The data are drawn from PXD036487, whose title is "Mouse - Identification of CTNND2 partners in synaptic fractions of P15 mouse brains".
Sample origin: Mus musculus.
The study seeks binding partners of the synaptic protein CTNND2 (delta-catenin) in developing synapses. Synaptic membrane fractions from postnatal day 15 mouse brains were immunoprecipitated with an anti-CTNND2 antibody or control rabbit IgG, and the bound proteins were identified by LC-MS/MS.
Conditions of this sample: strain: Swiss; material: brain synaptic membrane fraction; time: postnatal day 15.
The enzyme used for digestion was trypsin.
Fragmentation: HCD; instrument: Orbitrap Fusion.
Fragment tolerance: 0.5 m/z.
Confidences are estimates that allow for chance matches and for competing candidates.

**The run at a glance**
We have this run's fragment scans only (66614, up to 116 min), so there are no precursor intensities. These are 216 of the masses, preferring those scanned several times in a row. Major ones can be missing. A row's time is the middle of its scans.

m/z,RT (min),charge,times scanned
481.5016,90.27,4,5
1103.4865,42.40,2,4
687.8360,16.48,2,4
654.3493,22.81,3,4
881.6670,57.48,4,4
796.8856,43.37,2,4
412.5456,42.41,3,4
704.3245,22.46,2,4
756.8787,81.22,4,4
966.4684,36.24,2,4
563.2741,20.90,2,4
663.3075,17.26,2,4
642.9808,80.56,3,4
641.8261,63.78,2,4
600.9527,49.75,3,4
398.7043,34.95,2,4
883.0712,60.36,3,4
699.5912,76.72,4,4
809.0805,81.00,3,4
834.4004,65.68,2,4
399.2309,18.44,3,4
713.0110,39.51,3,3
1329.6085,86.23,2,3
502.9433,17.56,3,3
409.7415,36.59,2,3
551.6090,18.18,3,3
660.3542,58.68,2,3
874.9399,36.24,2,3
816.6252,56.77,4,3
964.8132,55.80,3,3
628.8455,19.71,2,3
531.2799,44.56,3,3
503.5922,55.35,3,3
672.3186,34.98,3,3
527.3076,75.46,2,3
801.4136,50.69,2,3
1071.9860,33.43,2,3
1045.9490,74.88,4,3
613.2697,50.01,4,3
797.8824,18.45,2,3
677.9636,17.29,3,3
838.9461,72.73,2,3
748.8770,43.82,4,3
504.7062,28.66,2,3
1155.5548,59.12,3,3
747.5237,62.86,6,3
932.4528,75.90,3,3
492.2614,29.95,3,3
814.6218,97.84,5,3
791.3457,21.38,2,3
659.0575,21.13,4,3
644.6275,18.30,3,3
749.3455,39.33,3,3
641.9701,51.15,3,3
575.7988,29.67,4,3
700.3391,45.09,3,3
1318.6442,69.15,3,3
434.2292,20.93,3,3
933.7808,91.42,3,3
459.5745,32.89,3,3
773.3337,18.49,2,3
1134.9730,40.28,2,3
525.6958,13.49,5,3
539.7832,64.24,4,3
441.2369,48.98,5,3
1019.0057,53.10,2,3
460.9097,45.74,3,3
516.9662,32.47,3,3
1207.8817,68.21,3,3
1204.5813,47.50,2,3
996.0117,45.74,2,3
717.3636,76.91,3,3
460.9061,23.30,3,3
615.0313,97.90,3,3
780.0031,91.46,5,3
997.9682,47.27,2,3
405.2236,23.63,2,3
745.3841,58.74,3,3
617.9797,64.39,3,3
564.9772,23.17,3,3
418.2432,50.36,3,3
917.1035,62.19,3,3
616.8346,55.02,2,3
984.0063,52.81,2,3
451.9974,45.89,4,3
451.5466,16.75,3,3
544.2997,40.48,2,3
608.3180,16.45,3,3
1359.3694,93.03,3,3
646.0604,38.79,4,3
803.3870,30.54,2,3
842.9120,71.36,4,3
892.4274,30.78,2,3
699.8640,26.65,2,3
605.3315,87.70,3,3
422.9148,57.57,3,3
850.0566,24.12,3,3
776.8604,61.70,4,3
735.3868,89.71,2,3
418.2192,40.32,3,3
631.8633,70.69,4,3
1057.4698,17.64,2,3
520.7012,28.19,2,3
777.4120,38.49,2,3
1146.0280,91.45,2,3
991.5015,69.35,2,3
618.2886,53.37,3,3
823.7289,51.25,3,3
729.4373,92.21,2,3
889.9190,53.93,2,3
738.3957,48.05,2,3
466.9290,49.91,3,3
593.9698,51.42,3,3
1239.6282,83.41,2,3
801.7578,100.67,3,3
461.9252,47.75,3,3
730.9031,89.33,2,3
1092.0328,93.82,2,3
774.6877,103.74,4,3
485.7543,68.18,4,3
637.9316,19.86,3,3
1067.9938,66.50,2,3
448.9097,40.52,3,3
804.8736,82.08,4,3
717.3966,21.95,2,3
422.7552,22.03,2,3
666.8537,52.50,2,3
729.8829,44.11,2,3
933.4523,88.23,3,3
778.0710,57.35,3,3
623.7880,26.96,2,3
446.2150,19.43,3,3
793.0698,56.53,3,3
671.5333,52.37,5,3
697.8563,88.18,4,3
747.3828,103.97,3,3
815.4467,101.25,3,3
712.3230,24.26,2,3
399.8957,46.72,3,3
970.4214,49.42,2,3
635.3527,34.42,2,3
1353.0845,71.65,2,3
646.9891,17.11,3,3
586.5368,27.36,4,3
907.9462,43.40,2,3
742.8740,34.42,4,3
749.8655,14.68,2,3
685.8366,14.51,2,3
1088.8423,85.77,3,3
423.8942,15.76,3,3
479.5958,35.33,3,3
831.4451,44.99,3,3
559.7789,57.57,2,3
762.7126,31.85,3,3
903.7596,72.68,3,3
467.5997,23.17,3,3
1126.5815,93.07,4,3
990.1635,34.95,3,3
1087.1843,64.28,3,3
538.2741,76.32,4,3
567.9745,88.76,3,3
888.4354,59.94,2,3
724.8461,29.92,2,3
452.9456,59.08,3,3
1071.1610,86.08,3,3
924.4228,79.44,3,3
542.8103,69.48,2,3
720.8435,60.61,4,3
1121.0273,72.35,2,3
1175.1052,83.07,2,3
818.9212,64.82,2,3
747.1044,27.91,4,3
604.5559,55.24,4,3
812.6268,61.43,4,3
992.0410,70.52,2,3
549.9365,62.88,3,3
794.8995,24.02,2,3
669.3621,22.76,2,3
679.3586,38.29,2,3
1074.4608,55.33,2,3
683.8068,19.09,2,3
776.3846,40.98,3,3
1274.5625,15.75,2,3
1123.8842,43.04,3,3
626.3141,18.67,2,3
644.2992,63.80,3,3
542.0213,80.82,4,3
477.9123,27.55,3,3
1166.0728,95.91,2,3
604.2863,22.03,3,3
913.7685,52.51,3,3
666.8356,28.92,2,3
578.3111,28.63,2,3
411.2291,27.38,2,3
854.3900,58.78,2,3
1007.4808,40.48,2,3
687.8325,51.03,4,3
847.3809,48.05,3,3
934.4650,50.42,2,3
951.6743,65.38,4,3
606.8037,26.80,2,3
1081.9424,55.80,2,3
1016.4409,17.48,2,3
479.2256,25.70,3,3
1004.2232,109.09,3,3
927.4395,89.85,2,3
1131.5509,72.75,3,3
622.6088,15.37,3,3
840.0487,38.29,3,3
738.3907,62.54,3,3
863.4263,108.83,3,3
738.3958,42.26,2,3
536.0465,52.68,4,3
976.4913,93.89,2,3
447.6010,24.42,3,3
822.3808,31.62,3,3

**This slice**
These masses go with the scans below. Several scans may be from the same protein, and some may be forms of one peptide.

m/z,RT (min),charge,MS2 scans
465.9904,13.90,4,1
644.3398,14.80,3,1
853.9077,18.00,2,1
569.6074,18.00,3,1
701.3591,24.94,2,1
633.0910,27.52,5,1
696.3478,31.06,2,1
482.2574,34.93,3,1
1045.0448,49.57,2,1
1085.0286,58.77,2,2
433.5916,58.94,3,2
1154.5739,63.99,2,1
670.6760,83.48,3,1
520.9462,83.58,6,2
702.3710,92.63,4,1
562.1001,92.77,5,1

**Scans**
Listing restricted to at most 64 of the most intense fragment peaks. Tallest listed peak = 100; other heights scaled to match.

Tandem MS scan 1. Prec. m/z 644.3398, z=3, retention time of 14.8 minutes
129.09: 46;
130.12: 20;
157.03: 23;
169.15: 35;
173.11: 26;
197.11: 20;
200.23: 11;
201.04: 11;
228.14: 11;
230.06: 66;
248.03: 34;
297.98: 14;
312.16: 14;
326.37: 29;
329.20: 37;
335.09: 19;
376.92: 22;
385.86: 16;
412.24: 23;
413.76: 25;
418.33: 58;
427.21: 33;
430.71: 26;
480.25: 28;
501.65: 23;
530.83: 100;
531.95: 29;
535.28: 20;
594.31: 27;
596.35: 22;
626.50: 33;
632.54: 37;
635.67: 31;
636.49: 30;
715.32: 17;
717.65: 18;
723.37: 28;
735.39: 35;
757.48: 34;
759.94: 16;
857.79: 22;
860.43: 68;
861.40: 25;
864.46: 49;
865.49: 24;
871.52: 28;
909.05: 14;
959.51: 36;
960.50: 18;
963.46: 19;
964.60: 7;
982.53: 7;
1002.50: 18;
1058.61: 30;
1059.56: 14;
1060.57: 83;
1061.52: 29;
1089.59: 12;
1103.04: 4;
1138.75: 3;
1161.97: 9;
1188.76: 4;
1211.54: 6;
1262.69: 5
Match: RAPSKETTPVETVSAETK [firm]
Assigned peaks: a1 or y1-H2O 129.09, a2 200.23, b2 228.14, y2 248.03, b7^2+ 385.86, b4 412.24, y10^2+ 530.83, y5 535.28, y7 735.39, y8 864.46, y8 isotope 865.49, b8 871.52, y9 963.46, y9 isotope 964.60, y10 1060.57, y10 isotope 1061.52, y12 1262.69

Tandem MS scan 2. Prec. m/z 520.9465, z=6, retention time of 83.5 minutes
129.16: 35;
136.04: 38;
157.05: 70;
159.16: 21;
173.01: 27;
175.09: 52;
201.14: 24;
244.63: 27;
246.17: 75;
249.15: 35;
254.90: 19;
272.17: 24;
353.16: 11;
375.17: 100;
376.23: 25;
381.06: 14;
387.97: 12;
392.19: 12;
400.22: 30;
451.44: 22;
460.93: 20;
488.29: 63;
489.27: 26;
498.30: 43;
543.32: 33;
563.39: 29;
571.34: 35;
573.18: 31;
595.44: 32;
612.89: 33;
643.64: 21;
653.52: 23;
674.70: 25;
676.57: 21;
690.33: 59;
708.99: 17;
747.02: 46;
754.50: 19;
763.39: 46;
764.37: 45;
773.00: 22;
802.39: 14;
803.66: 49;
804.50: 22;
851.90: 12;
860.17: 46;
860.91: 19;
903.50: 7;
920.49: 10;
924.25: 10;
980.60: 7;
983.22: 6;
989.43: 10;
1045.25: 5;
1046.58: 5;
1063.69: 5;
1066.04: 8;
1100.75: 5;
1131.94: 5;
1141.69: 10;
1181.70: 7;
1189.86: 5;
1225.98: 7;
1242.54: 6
Match: ASRLDFHAQDTHLILKETETALAALEAR [firm]
Assigned peaks: y1-H2O 157.05, b2 159.16, y1 175.09, y4^2+ 244.63, y2 246.17, b5^2+ 272.17, y3 375.17, y3 isotope 376.23, a4 400.22, y4 488.29, y4 isotope 489.27, b5 543.32, b10^2+ 571.34, b6 690.33, b13^2+ 747.02, b14^2+ 803.66, b15^2+ or y23^3+ 860.17, b16^2+ 924.25, b21^2+ 1189.86, b11 1242.54

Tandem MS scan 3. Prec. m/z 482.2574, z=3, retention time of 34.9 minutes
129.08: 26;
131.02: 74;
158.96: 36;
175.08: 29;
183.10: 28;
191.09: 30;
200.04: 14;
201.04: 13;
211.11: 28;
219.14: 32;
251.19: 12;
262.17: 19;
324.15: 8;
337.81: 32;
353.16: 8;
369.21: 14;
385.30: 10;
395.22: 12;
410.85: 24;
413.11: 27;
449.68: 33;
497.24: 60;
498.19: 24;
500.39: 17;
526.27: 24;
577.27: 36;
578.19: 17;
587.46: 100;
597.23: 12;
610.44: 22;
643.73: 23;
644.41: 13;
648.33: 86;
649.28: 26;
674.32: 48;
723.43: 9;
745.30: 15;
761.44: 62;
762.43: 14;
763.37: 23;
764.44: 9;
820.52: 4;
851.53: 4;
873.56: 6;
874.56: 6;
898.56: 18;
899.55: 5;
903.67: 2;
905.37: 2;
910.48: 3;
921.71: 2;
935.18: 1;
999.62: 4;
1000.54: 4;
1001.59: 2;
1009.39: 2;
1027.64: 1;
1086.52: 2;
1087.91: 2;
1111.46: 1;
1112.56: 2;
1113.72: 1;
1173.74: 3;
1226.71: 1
Match: SAISSTHIAVTMAR [firm]
Assigned peaks: a2 131.02, b2 158.96, y1 175.08, y8^2+ 449.68, y9^2+ 500.39, b11-H2O^2+ or b11-NH3^2+ 526.27, y5 577.27, y5 isotope 578.19, y11^2+ 587.46, y12^2+ 643.73, y6 648.33, y6 isotope 649.28, y7 761.44, y7 isotope 762.43, y8 898.56, y8 isotope 899.55, y9 999.62, y10 1086.52, y11 1173.74

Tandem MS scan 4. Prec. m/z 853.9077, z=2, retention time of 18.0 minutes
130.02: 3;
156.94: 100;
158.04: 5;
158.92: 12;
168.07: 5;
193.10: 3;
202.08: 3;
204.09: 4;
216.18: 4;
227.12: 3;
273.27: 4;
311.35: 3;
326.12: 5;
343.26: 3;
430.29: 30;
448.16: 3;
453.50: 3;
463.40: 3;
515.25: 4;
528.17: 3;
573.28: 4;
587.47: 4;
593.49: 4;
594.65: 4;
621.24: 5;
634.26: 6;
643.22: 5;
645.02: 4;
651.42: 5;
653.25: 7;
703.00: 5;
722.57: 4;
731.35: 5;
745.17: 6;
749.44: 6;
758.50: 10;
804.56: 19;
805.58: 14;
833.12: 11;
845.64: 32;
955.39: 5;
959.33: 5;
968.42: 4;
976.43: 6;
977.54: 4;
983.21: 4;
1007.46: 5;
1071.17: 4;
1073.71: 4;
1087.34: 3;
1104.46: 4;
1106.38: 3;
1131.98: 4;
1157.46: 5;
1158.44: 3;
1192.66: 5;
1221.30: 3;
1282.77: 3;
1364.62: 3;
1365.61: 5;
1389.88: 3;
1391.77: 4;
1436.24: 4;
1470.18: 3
Match: RAGSFTGPSDSETAPAR [good]
Assigned peaks: y1-H2O 156.94, y3-NH3 326.12, y3 343.26, y5 515.25, y7 731.35, b10-NH3 959.33, b10 976.43, b10 isotope 977.54, b12 1192.66, b14 1364.62

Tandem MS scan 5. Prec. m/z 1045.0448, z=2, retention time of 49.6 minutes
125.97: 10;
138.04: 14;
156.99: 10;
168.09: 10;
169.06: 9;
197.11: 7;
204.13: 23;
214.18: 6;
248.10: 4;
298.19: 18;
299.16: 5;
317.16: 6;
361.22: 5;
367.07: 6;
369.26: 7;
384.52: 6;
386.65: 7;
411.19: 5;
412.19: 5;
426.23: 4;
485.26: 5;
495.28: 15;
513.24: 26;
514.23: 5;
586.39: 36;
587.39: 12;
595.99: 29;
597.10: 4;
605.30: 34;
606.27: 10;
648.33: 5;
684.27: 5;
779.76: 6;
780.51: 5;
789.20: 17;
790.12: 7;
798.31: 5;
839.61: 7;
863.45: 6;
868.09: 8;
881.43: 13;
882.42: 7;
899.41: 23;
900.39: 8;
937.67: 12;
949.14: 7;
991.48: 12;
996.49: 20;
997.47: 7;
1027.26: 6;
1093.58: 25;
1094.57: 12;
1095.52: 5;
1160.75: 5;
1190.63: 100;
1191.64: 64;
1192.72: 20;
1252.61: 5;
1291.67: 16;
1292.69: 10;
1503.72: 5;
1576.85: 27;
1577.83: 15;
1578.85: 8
Match: GASPVTPSTTPPPPTDPQLTK [firm]
Assigned peaks: y2 248.10, y3 361.22, b5 412.19, a6 485.26, b6-H2O 495.28, b6 513.24, b6 isotope 514.23, y5 586.39, y5 isotope 587.39, y11^2+ 595.99, y6-NH3 684.27, y15^2+ 789.20, b9 798.31, y16^2+ 839.61, b10-H2O or y8-H2O 881.43, b10 or y8 899.41, y18^2+ 937.67, y9 or b11 996.49, y10 or b12 1093.58, y11 1190.63, y11 isotope 1191.64, y12 1291.67, y12 isotope 1292.69, b16 1503.72, y15 1576.85, y15 isotope 1577.83

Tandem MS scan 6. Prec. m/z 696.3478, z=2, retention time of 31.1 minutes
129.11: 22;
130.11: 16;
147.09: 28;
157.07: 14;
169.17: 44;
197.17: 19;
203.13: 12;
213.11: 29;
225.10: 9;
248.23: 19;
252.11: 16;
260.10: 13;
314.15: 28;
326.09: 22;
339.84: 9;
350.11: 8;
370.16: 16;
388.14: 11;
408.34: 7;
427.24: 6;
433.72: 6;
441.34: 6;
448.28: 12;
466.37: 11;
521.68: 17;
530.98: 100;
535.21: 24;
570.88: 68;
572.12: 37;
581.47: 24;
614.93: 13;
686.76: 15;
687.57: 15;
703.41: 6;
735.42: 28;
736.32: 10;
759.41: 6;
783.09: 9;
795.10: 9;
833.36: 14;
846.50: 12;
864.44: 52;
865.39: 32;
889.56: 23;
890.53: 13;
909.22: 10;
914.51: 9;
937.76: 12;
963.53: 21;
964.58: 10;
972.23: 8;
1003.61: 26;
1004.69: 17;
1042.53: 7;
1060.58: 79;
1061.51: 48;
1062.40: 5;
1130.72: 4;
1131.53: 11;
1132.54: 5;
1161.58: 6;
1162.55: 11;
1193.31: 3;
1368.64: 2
Compared with scan 1, the neutral mass is about 539.32 Da lighter. The peaks in common include that scan's y2, y5, y7, y8, y9, y10 and y10^2+.
Match: ETTPVETVSAETK [firm]
Assigned peaks: y1-H2O 129.11, y1 147.09, a2 203.13, b2-H2O 213.11, y2 248.23, b3-H2O 314.15, y4 448.28, y10^2+ 530.98, y5 535.21, y11^2+ 581.47, y7 735.42, y7 isotope 736.32, y8-H2O 846.50, y8 864.44, y8 isotope 865.39, y9 963.53, y9 isotope 964.58, y10-H2O 1042.53, y10 1060.58, y10 isotope 1061.51, y11 1161.58

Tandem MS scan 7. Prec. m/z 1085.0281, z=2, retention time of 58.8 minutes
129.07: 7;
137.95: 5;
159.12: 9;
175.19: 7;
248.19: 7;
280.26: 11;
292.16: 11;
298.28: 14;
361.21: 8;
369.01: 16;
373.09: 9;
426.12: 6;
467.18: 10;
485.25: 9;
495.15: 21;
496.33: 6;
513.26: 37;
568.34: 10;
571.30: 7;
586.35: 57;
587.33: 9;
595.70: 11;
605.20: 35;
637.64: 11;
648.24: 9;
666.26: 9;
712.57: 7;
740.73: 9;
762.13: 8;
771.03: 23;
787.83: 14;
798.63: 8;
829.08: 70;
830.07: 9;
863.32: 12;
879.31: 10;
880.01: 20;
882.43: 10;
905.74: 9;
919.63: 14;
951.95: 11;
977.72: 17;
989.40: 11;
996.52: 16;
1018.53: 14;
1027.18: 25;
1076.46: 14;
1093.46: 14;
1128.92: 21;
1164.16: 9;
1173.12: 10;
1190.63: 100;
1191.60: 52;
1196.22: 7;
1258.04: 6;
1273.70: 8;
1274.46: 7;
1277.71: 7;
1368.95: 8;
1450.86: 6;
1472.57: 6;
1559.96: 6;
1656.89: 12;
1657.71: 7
Against scan 5, the neutral mass is about 79.97 Da heavier. Shared peaks include that scan's b6, y2, y3, y5, y11 and y11^2+. Shifted by that mass, divided by the ion's charge: that scan's y15 to 1656.89, y15^2+ to 829.08, y16^2+ to 879.31, y18^2+ to 977.72.
Match: GASPVTPSTT[Phospho]PPPPTDPQLTK [good]
Assigned peaks: y2 248.19, y3 361.21, a6 485.25, b6-H2O 495.15, b6-H2O isotope 496.33, b6 513.26, y5-H2O 568.34, y5 586.35, y5 isotope 587.33, y11^2+ 595.70, y15^2+ 829.08, y16^2+ 879.31, y8-NH3 882.43, y18^2+ 977.72, y9 996.52, b11 1076.46, y10 1093.46, y11 1190.63, y11 isotope 1191.60, y12-H3PO4 1273.70, y13 1472.57, y15 1656.89, y15 isotope 1657.71

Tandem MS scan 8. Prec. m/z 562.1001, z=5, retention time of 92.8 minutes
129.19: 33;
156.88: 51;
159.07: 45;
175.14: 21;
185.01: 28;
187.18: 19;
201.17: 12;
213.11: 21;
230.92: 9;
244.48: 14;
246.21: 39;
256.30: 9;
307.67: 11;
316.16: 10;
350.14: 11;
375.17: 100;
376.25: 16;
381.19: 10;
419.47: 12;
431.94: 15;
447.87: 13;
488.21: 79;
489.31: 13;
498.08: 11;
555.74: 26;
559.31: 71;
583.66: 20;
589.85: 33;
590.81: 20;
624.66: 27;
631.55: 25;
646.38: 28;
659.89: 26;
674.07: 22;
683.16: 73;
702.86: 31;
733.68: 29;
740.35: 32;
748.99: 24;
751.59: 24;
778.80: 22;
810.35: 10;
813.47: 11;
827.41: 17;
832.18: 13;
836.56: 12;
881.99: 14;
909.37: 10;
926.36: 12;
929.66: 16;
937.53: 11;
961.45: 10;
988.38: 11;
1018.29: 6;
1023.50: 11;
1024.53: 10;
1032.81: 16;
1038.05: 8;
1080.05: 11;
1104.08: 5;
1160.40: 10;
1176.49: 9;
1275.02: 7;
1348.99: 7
Compared with scan 2, the neutral mass is about 314.17 Da lighter. Recurring here: that scan's y1, y2, y3 and y4. Moved by the same mass, divided by the ion's charge: that scan's b13^2+ to 589.85 (b10^2+ here), b14^2+ to 646.38 (b11^2+ here), b21^2+ to 1032.81 (b18^2+ here).
Match: LDFHAQDTHLILKETETALAALEAR [firm]
Assigned peaks: y1 175.14, a2 201.17, y2 246.21, y3 375.17, y4 488.21, y4 isotope 489.31, y5 559.31, b10^2+ 589.85, b16^3+ 631.55, b11^2+ 646.38, b12^2+ 702.86, b7-NH3 810.35, b7 827.41, b15^2+ 881.99, b16-H2O^2+ 937.53, b18-H2O^2+ 1023.50, b18^2+ 1032.81, b19-H2O^2+ 1080.05, y20-NH3^2+ 1104.08

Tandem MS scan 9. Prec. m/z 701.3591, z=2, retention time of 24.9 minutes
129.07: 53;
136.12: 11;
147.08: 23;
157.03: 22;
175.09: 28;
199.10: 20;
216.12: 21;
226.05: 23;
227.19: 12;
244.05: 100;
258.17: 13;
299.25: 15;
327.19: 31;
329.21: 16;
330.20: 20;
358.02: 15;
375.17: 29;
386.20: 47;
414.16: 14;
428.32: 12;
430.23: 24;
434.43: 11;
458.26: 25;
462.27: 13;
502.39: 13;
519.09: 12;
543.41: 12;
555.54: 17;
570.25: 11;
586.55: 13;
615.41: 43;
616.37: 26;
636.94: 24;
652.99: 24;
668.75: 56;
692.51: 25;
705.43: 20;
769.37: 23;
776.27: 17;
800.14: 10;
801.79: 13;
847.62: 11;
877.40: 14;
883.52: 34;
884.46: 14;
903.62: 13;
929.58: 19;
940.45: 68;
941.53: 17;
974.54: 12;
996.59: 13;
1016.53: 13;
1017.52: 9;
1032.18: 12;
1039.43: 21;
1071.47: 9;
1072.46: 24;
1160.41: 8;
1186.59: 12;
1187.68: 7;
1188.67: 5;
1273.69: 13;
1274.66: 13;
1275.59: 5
Match: KSFVGPGEVDGPGR [firm]
Assigned peaks: y1-H2O 157.03, y1 175.09, b2-NH3 199.10, b2 216.12, y3 329.21, y4 386.20, b4 462.27, b6 616.37, p-H2O^2+ 692.51, y8-NH3 769.37, y9 883.52, y10 940.45, y10 isotope 941.53, b10 1016.53, b10 isotope 1017.52, y11 1039.43, y12 1186.59, y12 isotope 1187.68, y13 1273.69

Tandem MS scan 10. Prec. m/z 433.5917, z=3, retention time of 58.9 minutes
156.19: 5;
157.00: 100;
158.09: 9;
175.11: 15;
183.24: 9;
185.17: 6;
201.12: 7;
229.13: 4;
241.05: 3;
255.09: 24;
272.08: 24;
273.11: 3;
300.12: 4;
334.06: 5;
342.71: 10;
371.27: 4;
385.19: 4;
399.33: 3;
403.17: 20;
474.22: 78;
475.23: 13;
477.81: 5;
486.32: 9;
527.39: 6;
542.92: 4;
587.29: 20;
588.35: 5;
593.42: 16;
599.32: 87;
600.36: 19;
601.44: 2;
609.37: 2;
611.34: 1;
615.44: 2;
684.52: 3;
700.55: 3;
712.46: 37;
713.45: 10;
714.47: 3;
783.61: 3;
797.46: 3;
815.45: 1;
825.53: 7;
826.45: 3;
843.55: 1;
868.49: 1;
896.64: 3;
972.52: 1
Match: LTRLDILAMPR [firm]
Assigned peaks: y1-H2O 157.00, y1 175.11, y2-NH3 255.09, y2 272.08, b5^2+ 300.12, b3 371.27, y3-H2O 385.19, y7-H2O^2+ 399.33, y3 403.17, y4 474.22, y4 isotope 475.23, y9^2+ 542.92, y5 587.29, y5 isotope 588.35, y10^2+ 593.42, b5 599.32, b5 isotope 600.36, b6 712.46, b6 isotope 713.45, y7 815.45, b7 825.53, b7 isotope 826.45, b8 896.64

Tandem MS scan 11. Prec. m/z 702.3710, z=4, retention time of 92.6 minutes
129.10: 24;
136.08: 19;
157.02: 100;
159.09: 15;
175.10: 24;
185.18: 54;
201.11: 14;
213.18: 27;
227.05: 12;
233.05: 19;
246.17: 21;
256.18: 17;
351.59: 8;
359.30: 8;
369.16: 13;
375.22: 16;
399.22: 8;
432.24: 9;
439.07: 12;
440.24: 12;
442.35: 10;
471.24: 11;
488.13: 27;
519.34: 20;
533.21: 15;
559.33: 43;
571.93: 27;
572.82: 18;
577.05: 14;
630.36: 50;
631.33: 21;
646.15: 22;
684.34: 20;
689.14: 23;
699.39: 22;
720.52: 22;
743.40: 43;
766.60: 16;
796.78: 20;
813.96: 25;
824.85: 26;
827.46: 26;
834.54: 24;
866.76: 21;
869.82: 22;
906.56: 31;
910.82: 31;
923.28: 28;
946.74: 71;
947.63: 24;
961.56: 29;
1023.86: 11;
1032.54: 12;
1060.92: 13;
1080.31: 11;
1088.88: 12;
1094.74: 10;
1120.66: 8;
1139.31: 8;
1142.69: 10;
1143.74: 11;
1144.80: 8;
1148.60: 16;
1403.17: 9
Same neutral mass as scan 8, in a different charge state and at about the same time. The peaks in common include scan 8's b7, b18^2+, y1, y2, y3, y4 and y5.
Match: LDFHAQDTHLILKETETALAALEAR [firm]
Assigned peaks: y1-H2O 157.02, y1 175.10, a2 201.11, y2 246.17, y3 375.22, y4-NH3 471.24, y4 488.13, b9^2+ 533.21, y5 559.33, y6 630.36, y6 isotope 631.33, a6 684.34, y7 743.40, b7 827.46, b16^2+ 946.74, b18^2+ 1032.54, y21-NH3^2+ 1139.31

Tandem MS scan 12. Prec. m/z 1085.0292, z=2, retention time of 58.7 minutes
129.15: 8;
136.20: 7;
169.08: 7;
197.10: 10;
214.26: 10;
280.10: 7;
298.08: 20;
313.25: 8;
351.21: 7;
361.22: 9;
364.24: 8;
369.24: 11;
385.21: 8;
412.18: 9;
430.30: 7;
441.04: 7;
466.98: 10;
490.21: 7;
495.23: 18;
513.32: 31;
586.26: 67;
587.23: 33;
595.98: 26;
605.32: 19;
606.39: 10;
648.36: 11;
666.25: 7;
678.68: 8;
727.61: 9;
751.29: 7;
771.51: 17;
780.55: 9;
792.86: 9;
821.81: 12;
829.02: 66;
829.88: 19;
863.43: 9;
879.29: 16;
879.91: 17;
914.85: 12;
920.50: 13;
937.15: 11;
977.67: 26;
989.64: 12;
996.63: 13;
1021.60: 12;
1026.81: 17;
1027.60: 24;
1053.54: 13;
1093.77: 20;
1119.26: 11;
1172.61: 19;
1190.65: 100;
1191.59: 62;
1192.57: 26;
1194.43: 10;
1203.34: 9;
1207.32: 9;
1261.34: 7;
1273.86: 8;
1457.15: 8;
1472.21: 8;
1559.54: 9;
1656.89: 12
Same precursor as scan 7 and at about the same time. The peaks in common include scan 7's y5, y9, y10, y11, y11^2+, y15, y15^2+ and y18^2+.
Match: GASPVTPSTT[Phospho]PPPPTDPQLTK [fair]; alternatively GASPVTPS[Phospho]TTPPPPTDPQLTK [speculative]; alternatively GASPVTPST[Phospho]TPPPPTDPQLTK [speculative]
Assigned peaks, assuming the first: b4 313.25, y3 361.22, b5 412.18, b6-H2O 495.23, b6 513.32, y5 586.26, y5 isotope 587.23, y11^2+ 595.98, b9-H2O or y14^2+ 780.55, y15^2+ 829.02, y16^2+ or y17-H3PO4^2+ 879.91, y18^2+ 977.67, y9 996.63, y10 1093.77, b13-H3PO4 1172.61, y11 1190.65, y11 isotope 1191.59, y12-H3PO4 1273.86, y14 1559.54, y15 1656.89

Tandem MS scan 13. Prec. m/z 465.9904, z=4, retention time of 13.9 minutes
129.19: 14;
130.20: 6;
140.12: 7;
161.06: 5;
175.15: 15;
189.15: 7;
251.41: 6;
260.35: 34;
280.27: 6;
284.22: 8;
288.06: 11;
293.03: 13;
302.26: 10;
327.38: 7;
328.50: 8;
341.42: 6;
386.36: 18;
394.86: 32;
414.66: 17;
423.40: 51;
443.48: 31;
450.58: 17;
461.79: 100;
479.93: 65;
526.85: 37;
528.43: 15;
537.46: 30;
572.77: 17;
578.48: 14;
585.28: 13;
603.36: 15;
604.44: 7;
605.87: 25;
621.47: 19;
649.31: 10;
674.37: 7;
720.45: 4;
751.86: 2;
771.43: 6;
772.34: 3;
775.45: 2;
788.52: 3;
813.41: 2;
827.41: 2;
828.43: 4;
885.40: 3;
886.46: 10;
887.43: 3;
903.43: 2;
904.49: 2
Match: QHRPTPADLGPGDTSRR [firm]
Assigned peaks: y1 175.15, b4^2+ or y4^2+ 260.35, b7^2+ or y7^2+ 394.86, y8^2+ 423.40, b8-H2O^2+ 443.48, p-H2O^4+ 461.79, y9^2+ 479.93, b10-H2O^2+ or y10-H2O^2+ 528.43, y10^2+ or b10^2+ 537.46, y11^2+ 572.77, y16^3+ 578.48, b5-NH3 603.36, b5-NH3 isotope 604.44, y12^2+ 621.47, y6-NH3 674.37, y14^2+ 720.45, y8-H2O 827.41, y8-NH3 828.43, b8-H2O 885.40, b8-NH3 886.46, b8-NH3 isotope 887.43, b8 903.43, b8 isotope 904.49

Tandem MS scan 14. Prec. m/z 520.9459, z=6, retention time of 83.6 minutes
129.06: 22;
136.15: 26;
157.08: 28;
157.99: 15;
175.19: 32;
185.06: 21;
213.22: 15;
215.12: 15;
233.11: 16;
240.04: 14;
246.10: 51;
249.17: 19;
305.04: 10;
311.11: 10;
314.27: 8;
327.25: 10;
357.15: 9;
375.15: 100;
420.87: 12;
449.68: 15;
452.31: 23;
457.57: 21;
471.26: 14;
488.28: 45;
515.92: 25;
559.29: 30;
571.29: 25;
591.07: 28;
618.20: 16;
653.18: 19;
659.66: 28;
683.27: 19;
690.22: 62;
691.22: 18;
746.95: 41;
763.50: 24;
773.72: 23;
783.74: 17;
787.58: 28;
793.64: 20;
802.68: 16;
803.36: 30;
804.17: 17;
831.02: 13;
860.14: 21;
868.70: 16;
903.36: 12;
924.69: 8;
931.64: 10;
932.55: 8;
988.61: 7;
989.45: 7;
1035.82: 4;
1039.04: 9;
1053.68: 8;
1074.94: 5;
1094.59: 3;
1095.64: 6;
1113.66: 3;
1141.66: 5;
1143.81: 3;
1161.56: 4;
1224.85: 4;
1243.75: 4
Same precursor as scan 2 and at about the same time. Shared peaks include that scan's b10^2+, b13^2+, b14^2+, y1, y2, y3 and y4.
Match: ASRLDFHAQDTHLILKETETALAALEAR [firm]
Assigned peaks: y1-H2O 157.08, y1 175.19, b4^2+ 215.12, y2 246.10, y3-H2O 357.15, y3 375.15, b8^2+ 449.68, y4-NH3 471.26, y4 488.28, y5 559.29, b10^2+ 571.29, b17^3+ 659.66, b12^2+ or b6 690.22, b13^2+ 746.95, b21^3+ 793.64, b14^2+ 803.36, b15^2+ or y23^3+ 860.14, b17^2+ 988.61, b18^2+ or y19-H2O^2+ 1039.04, b19-H2O^2+ 1094.59, b10 1141.66

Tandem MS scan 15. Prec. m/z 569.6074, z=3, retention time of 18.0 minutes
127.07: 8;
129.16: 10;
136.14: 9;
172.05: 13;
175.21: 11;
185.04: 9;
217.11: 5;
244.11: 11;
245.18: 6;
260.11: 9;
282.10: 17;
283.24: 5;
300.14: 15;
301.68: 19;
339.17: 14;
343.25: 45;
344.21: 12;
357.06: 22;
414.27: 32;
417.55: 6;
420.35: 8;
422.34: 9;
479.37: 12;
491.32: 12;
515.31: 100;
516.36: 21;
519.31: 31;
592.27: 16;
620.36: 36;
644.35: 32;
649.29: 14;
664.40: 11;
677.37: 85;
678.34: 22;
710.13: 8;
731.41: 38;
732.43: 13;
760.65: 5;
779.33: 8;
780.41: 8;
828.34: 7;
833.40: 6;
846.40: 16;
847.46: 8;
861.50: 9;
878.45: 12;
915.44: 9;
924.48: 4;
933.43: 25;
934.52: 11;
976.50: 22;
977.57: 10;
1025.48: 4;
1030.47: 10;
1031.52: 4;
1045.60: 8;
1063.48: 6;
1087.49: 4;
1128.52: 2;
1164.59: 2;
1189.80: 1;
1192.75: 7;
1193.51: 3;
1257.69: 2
The same neutral mass as scan 4, in a different charge state and at about the same time. Recurring here: scan 4's b10, b12, y3, y5 and y7.
Match: RAGSFTGPSDSETAPAR [firm]
Assigned peaks: a1 129.16, y3^2+ 172.05, y1 175.21, b5^2+ 260.11, b7^2+ 339.17, y3 343.25, y4 414.27, b9-H2O^2+ 422.34, a5 491.32, y5 515.31, y5 isotope 516.36, b5 519.31, b6 620.36, y6 644.35, b7 677.37, b7 isotope 678.34, y7 731.41, y7 isotope 732.43, y8-H2O 828.34, y8 846.40, y8 isotope 847.46, b9 861.50, y9-H2O 915.44, y9 933.43, y9 isotope 934.52, b10 976.50, b10 isotope 977.57, y10 1030.47, y10 isotope 1031.52, b11 1063.48, y11 1087.49, b12 1192.75

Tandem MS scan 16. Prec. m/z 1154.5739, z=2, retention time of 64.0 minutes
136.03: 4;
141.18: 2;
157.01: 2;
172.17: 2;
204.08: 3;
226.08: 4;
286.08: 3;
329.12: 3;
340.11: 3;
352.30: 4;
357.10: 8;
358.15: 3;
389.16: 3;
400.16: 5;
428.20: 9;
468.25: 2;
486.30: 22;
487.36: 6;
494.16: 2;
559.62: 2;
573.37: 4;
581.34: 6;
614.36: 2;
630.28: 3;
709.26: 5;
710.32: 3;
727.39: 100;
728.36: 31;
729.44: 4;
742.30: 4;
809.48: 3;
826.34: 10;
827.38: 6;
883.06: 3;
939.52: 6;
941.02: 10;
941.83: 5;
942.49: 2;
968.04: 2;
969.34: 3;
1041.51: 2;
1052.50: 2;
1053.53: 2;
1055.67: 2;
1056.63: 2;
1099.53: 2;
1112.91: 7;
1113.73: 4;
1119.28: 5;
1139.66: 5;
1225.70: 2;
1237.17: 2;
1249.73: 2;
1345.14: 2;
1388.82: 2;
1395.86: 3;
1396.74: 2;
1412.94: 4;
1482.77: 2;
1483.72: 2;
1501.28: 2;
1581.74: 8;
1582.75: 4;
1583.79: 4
Match: APGMAPQMEQQSLLVPGSPGGQK [firm]
Assigned peaks: a2 141.18, b3 226.08, a4 329.12, b4-NH3 340.11, b4 357.10, y4 389.16, a5 400.16, b5 428.20, y5-H2O 468.25, y5 486.30, y5 isotope 487.36, y6 573.37, y7 630.28, y8 727.39, y8 isotope 728.36, y9-NH3 809.48, y9 826.34, y9 isotope 827.38, y10 939.52, y18^2+ 941.02, b10 1041.51, y22^2+ 1119.28, y12 1139.66, y13-H2O 1249.73, y14 1395.86, y14 isotope 1396.74, b14 1482.77, b14 isotope 1483.72, b15 1581.74, b15 isotope 1582.75

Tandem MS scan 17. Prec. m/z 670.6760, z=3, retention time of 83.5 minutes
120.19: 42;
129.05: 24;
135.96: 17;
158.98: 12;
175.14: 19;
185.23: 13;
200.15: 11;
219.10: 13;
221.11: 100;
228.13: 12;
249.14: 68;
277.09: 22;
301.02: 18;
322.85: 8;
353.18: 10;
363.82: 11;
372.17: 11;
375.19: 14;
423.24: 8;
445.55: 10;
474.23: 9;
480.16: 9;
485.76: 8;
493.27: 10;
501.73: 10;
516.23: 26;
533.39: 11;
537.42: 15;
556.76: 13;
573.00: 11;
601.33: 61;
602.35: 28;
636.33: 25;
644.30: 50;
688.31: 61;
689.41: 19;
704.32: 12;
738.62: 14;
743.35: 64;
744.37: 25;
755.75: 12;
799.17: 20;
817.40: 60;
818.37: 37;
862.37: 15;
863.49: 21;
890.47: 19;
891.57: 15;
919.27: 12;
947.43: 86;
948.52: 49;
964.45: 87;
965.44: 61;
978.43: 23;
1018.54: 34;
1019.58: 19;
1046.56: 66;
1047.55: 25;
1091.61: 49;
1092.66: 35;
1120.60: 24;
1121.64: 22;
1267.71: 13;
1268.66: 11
Match: RMIDQVFGVFESPELSR [firm]
Assigned peaks: F immonium 120.19, a1 129.05, y1 175.14, b5^2+ 322.85, b6^2+ 372.17, y3 375.19, b4 516.23, y5 601.33, y5 isotope 602.35, b5 644.30, y6 688.31, y6 isotope 689.41, b6 743.35, b6 isotope 744.37, y7 817.40, y15^2+ or a7 862.37, b7 890.47, b8 947.43, b8 isotope 948.52, y8 964.45, y8 isotope 965.44, b9 1046.56, b9 isotope 1047.55, y10 1120.60, y11 1267.71, y11 isotope 1268.66

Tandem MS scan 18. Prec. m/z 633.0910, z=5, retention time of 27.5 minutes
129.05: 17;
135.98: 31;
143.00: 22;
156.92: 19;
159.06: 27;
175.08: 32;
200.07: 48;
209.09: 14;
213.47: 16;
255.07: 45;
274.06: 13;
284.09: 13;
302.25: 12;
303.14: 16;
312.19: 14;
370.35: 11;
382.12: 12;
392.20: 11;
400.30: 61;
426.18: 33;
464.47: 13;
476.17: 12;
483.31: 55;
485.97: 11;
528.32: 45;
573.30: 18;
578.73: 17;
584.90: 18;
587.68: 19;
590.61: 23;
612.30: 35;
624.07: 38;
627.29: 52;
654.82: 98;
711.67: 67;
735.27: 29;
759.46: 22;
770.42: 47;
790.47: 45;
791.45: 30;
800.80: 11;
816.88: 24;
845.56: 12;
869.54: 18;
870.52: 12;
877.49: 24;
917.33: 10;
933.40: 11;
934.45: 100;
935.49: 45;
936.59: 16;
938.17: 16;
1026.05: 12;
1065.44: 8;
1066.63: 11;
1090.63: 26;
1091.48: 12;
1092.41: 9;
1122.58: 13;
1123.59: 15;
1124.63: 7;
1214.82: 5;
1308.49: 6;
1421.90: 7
Match: AHHHTAQHGDSEIPSSGDEGEIVSAEGPPGR [firm]
Assigned peaks: y1 175.08, b2 209.09, y3-NH3 312.19, b7^2+ 392.20, y4 426.18, y5 483.31, y12^2+ 584.90, y6 612.30, a6 627.29, b12^2+ 654.82, b13^2+ 711.67, y15^2+ 735.27, y8 770.42, y9 869.54, y9 isotope 870.52, b20^2+ 1026.05, b21^2+ 1090.63, b12 1308.49

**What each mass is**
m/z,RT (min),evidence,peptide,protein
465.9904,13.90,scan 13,QHRPTPADLGPGDTSRR,Cep170b
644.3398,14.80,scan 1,RAPSKETTPVETVSAETK,Cep170b
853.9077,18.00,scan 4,RAGSFTGPSDSETAPAR,Cep170b
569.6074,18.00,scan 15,RAGSFTGPSDSETAPAR,Cep170b
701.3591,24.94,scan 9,KSFVGPGEVDGPGR,Cep170b
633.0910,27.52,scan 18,AHHHTAQHGDSEIPSSGDEGEIVSAEGPPGR,Ncan
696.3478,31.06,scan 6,ETTPVETVSAETK,Cep170b
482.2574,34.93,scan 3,SAISSTHIAVTMAR,Ncan
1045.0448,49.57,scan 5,GASPVTPSTTPPPPTDPQLTK,Cep170b
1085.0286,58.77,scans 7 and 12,GASPVTPSTT[Phospho]PPPPTDPQLTK,Cep170b
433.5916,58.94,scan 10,LTRLDILAMPR,Cep170b
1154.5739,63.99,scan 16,APGMAPQMEQQSLLVPGSPGGQK,Cep170b
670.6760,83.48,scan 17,RMIDQVFGVFESPELSR,Cep170b
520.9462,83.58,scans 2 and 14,ASRLDFHAQDTHLILKETETALAALEAR,Cep170b
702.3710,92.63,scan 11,LDFHAQDTHLILKETETALAALEAR,Cep170b
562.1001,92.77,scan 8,LDFHAQDTHLILKETETALAALEAR,Cep170b

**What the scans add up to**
- Scans 1, 2, 4, 5, 6, 7, 8, 9, 10, 11, 12, 13, 14, 15, 16 and 17: 11 peptides of Centrosomal protein of 170 kDa protein B (Cep170b, Q80U49). These scans cover residues 296-313, 532-552, 584-600, 636-658, 801-814, 894-921, 1004-1020, 1151-1161 and 1163-1179 of its 1574 residues.
- Scans 3 and 18: 2 peptides of Neurocan core protein (Ncan, P55066). These scans cover residues 357-387 and 845-858 of its 1268 residues.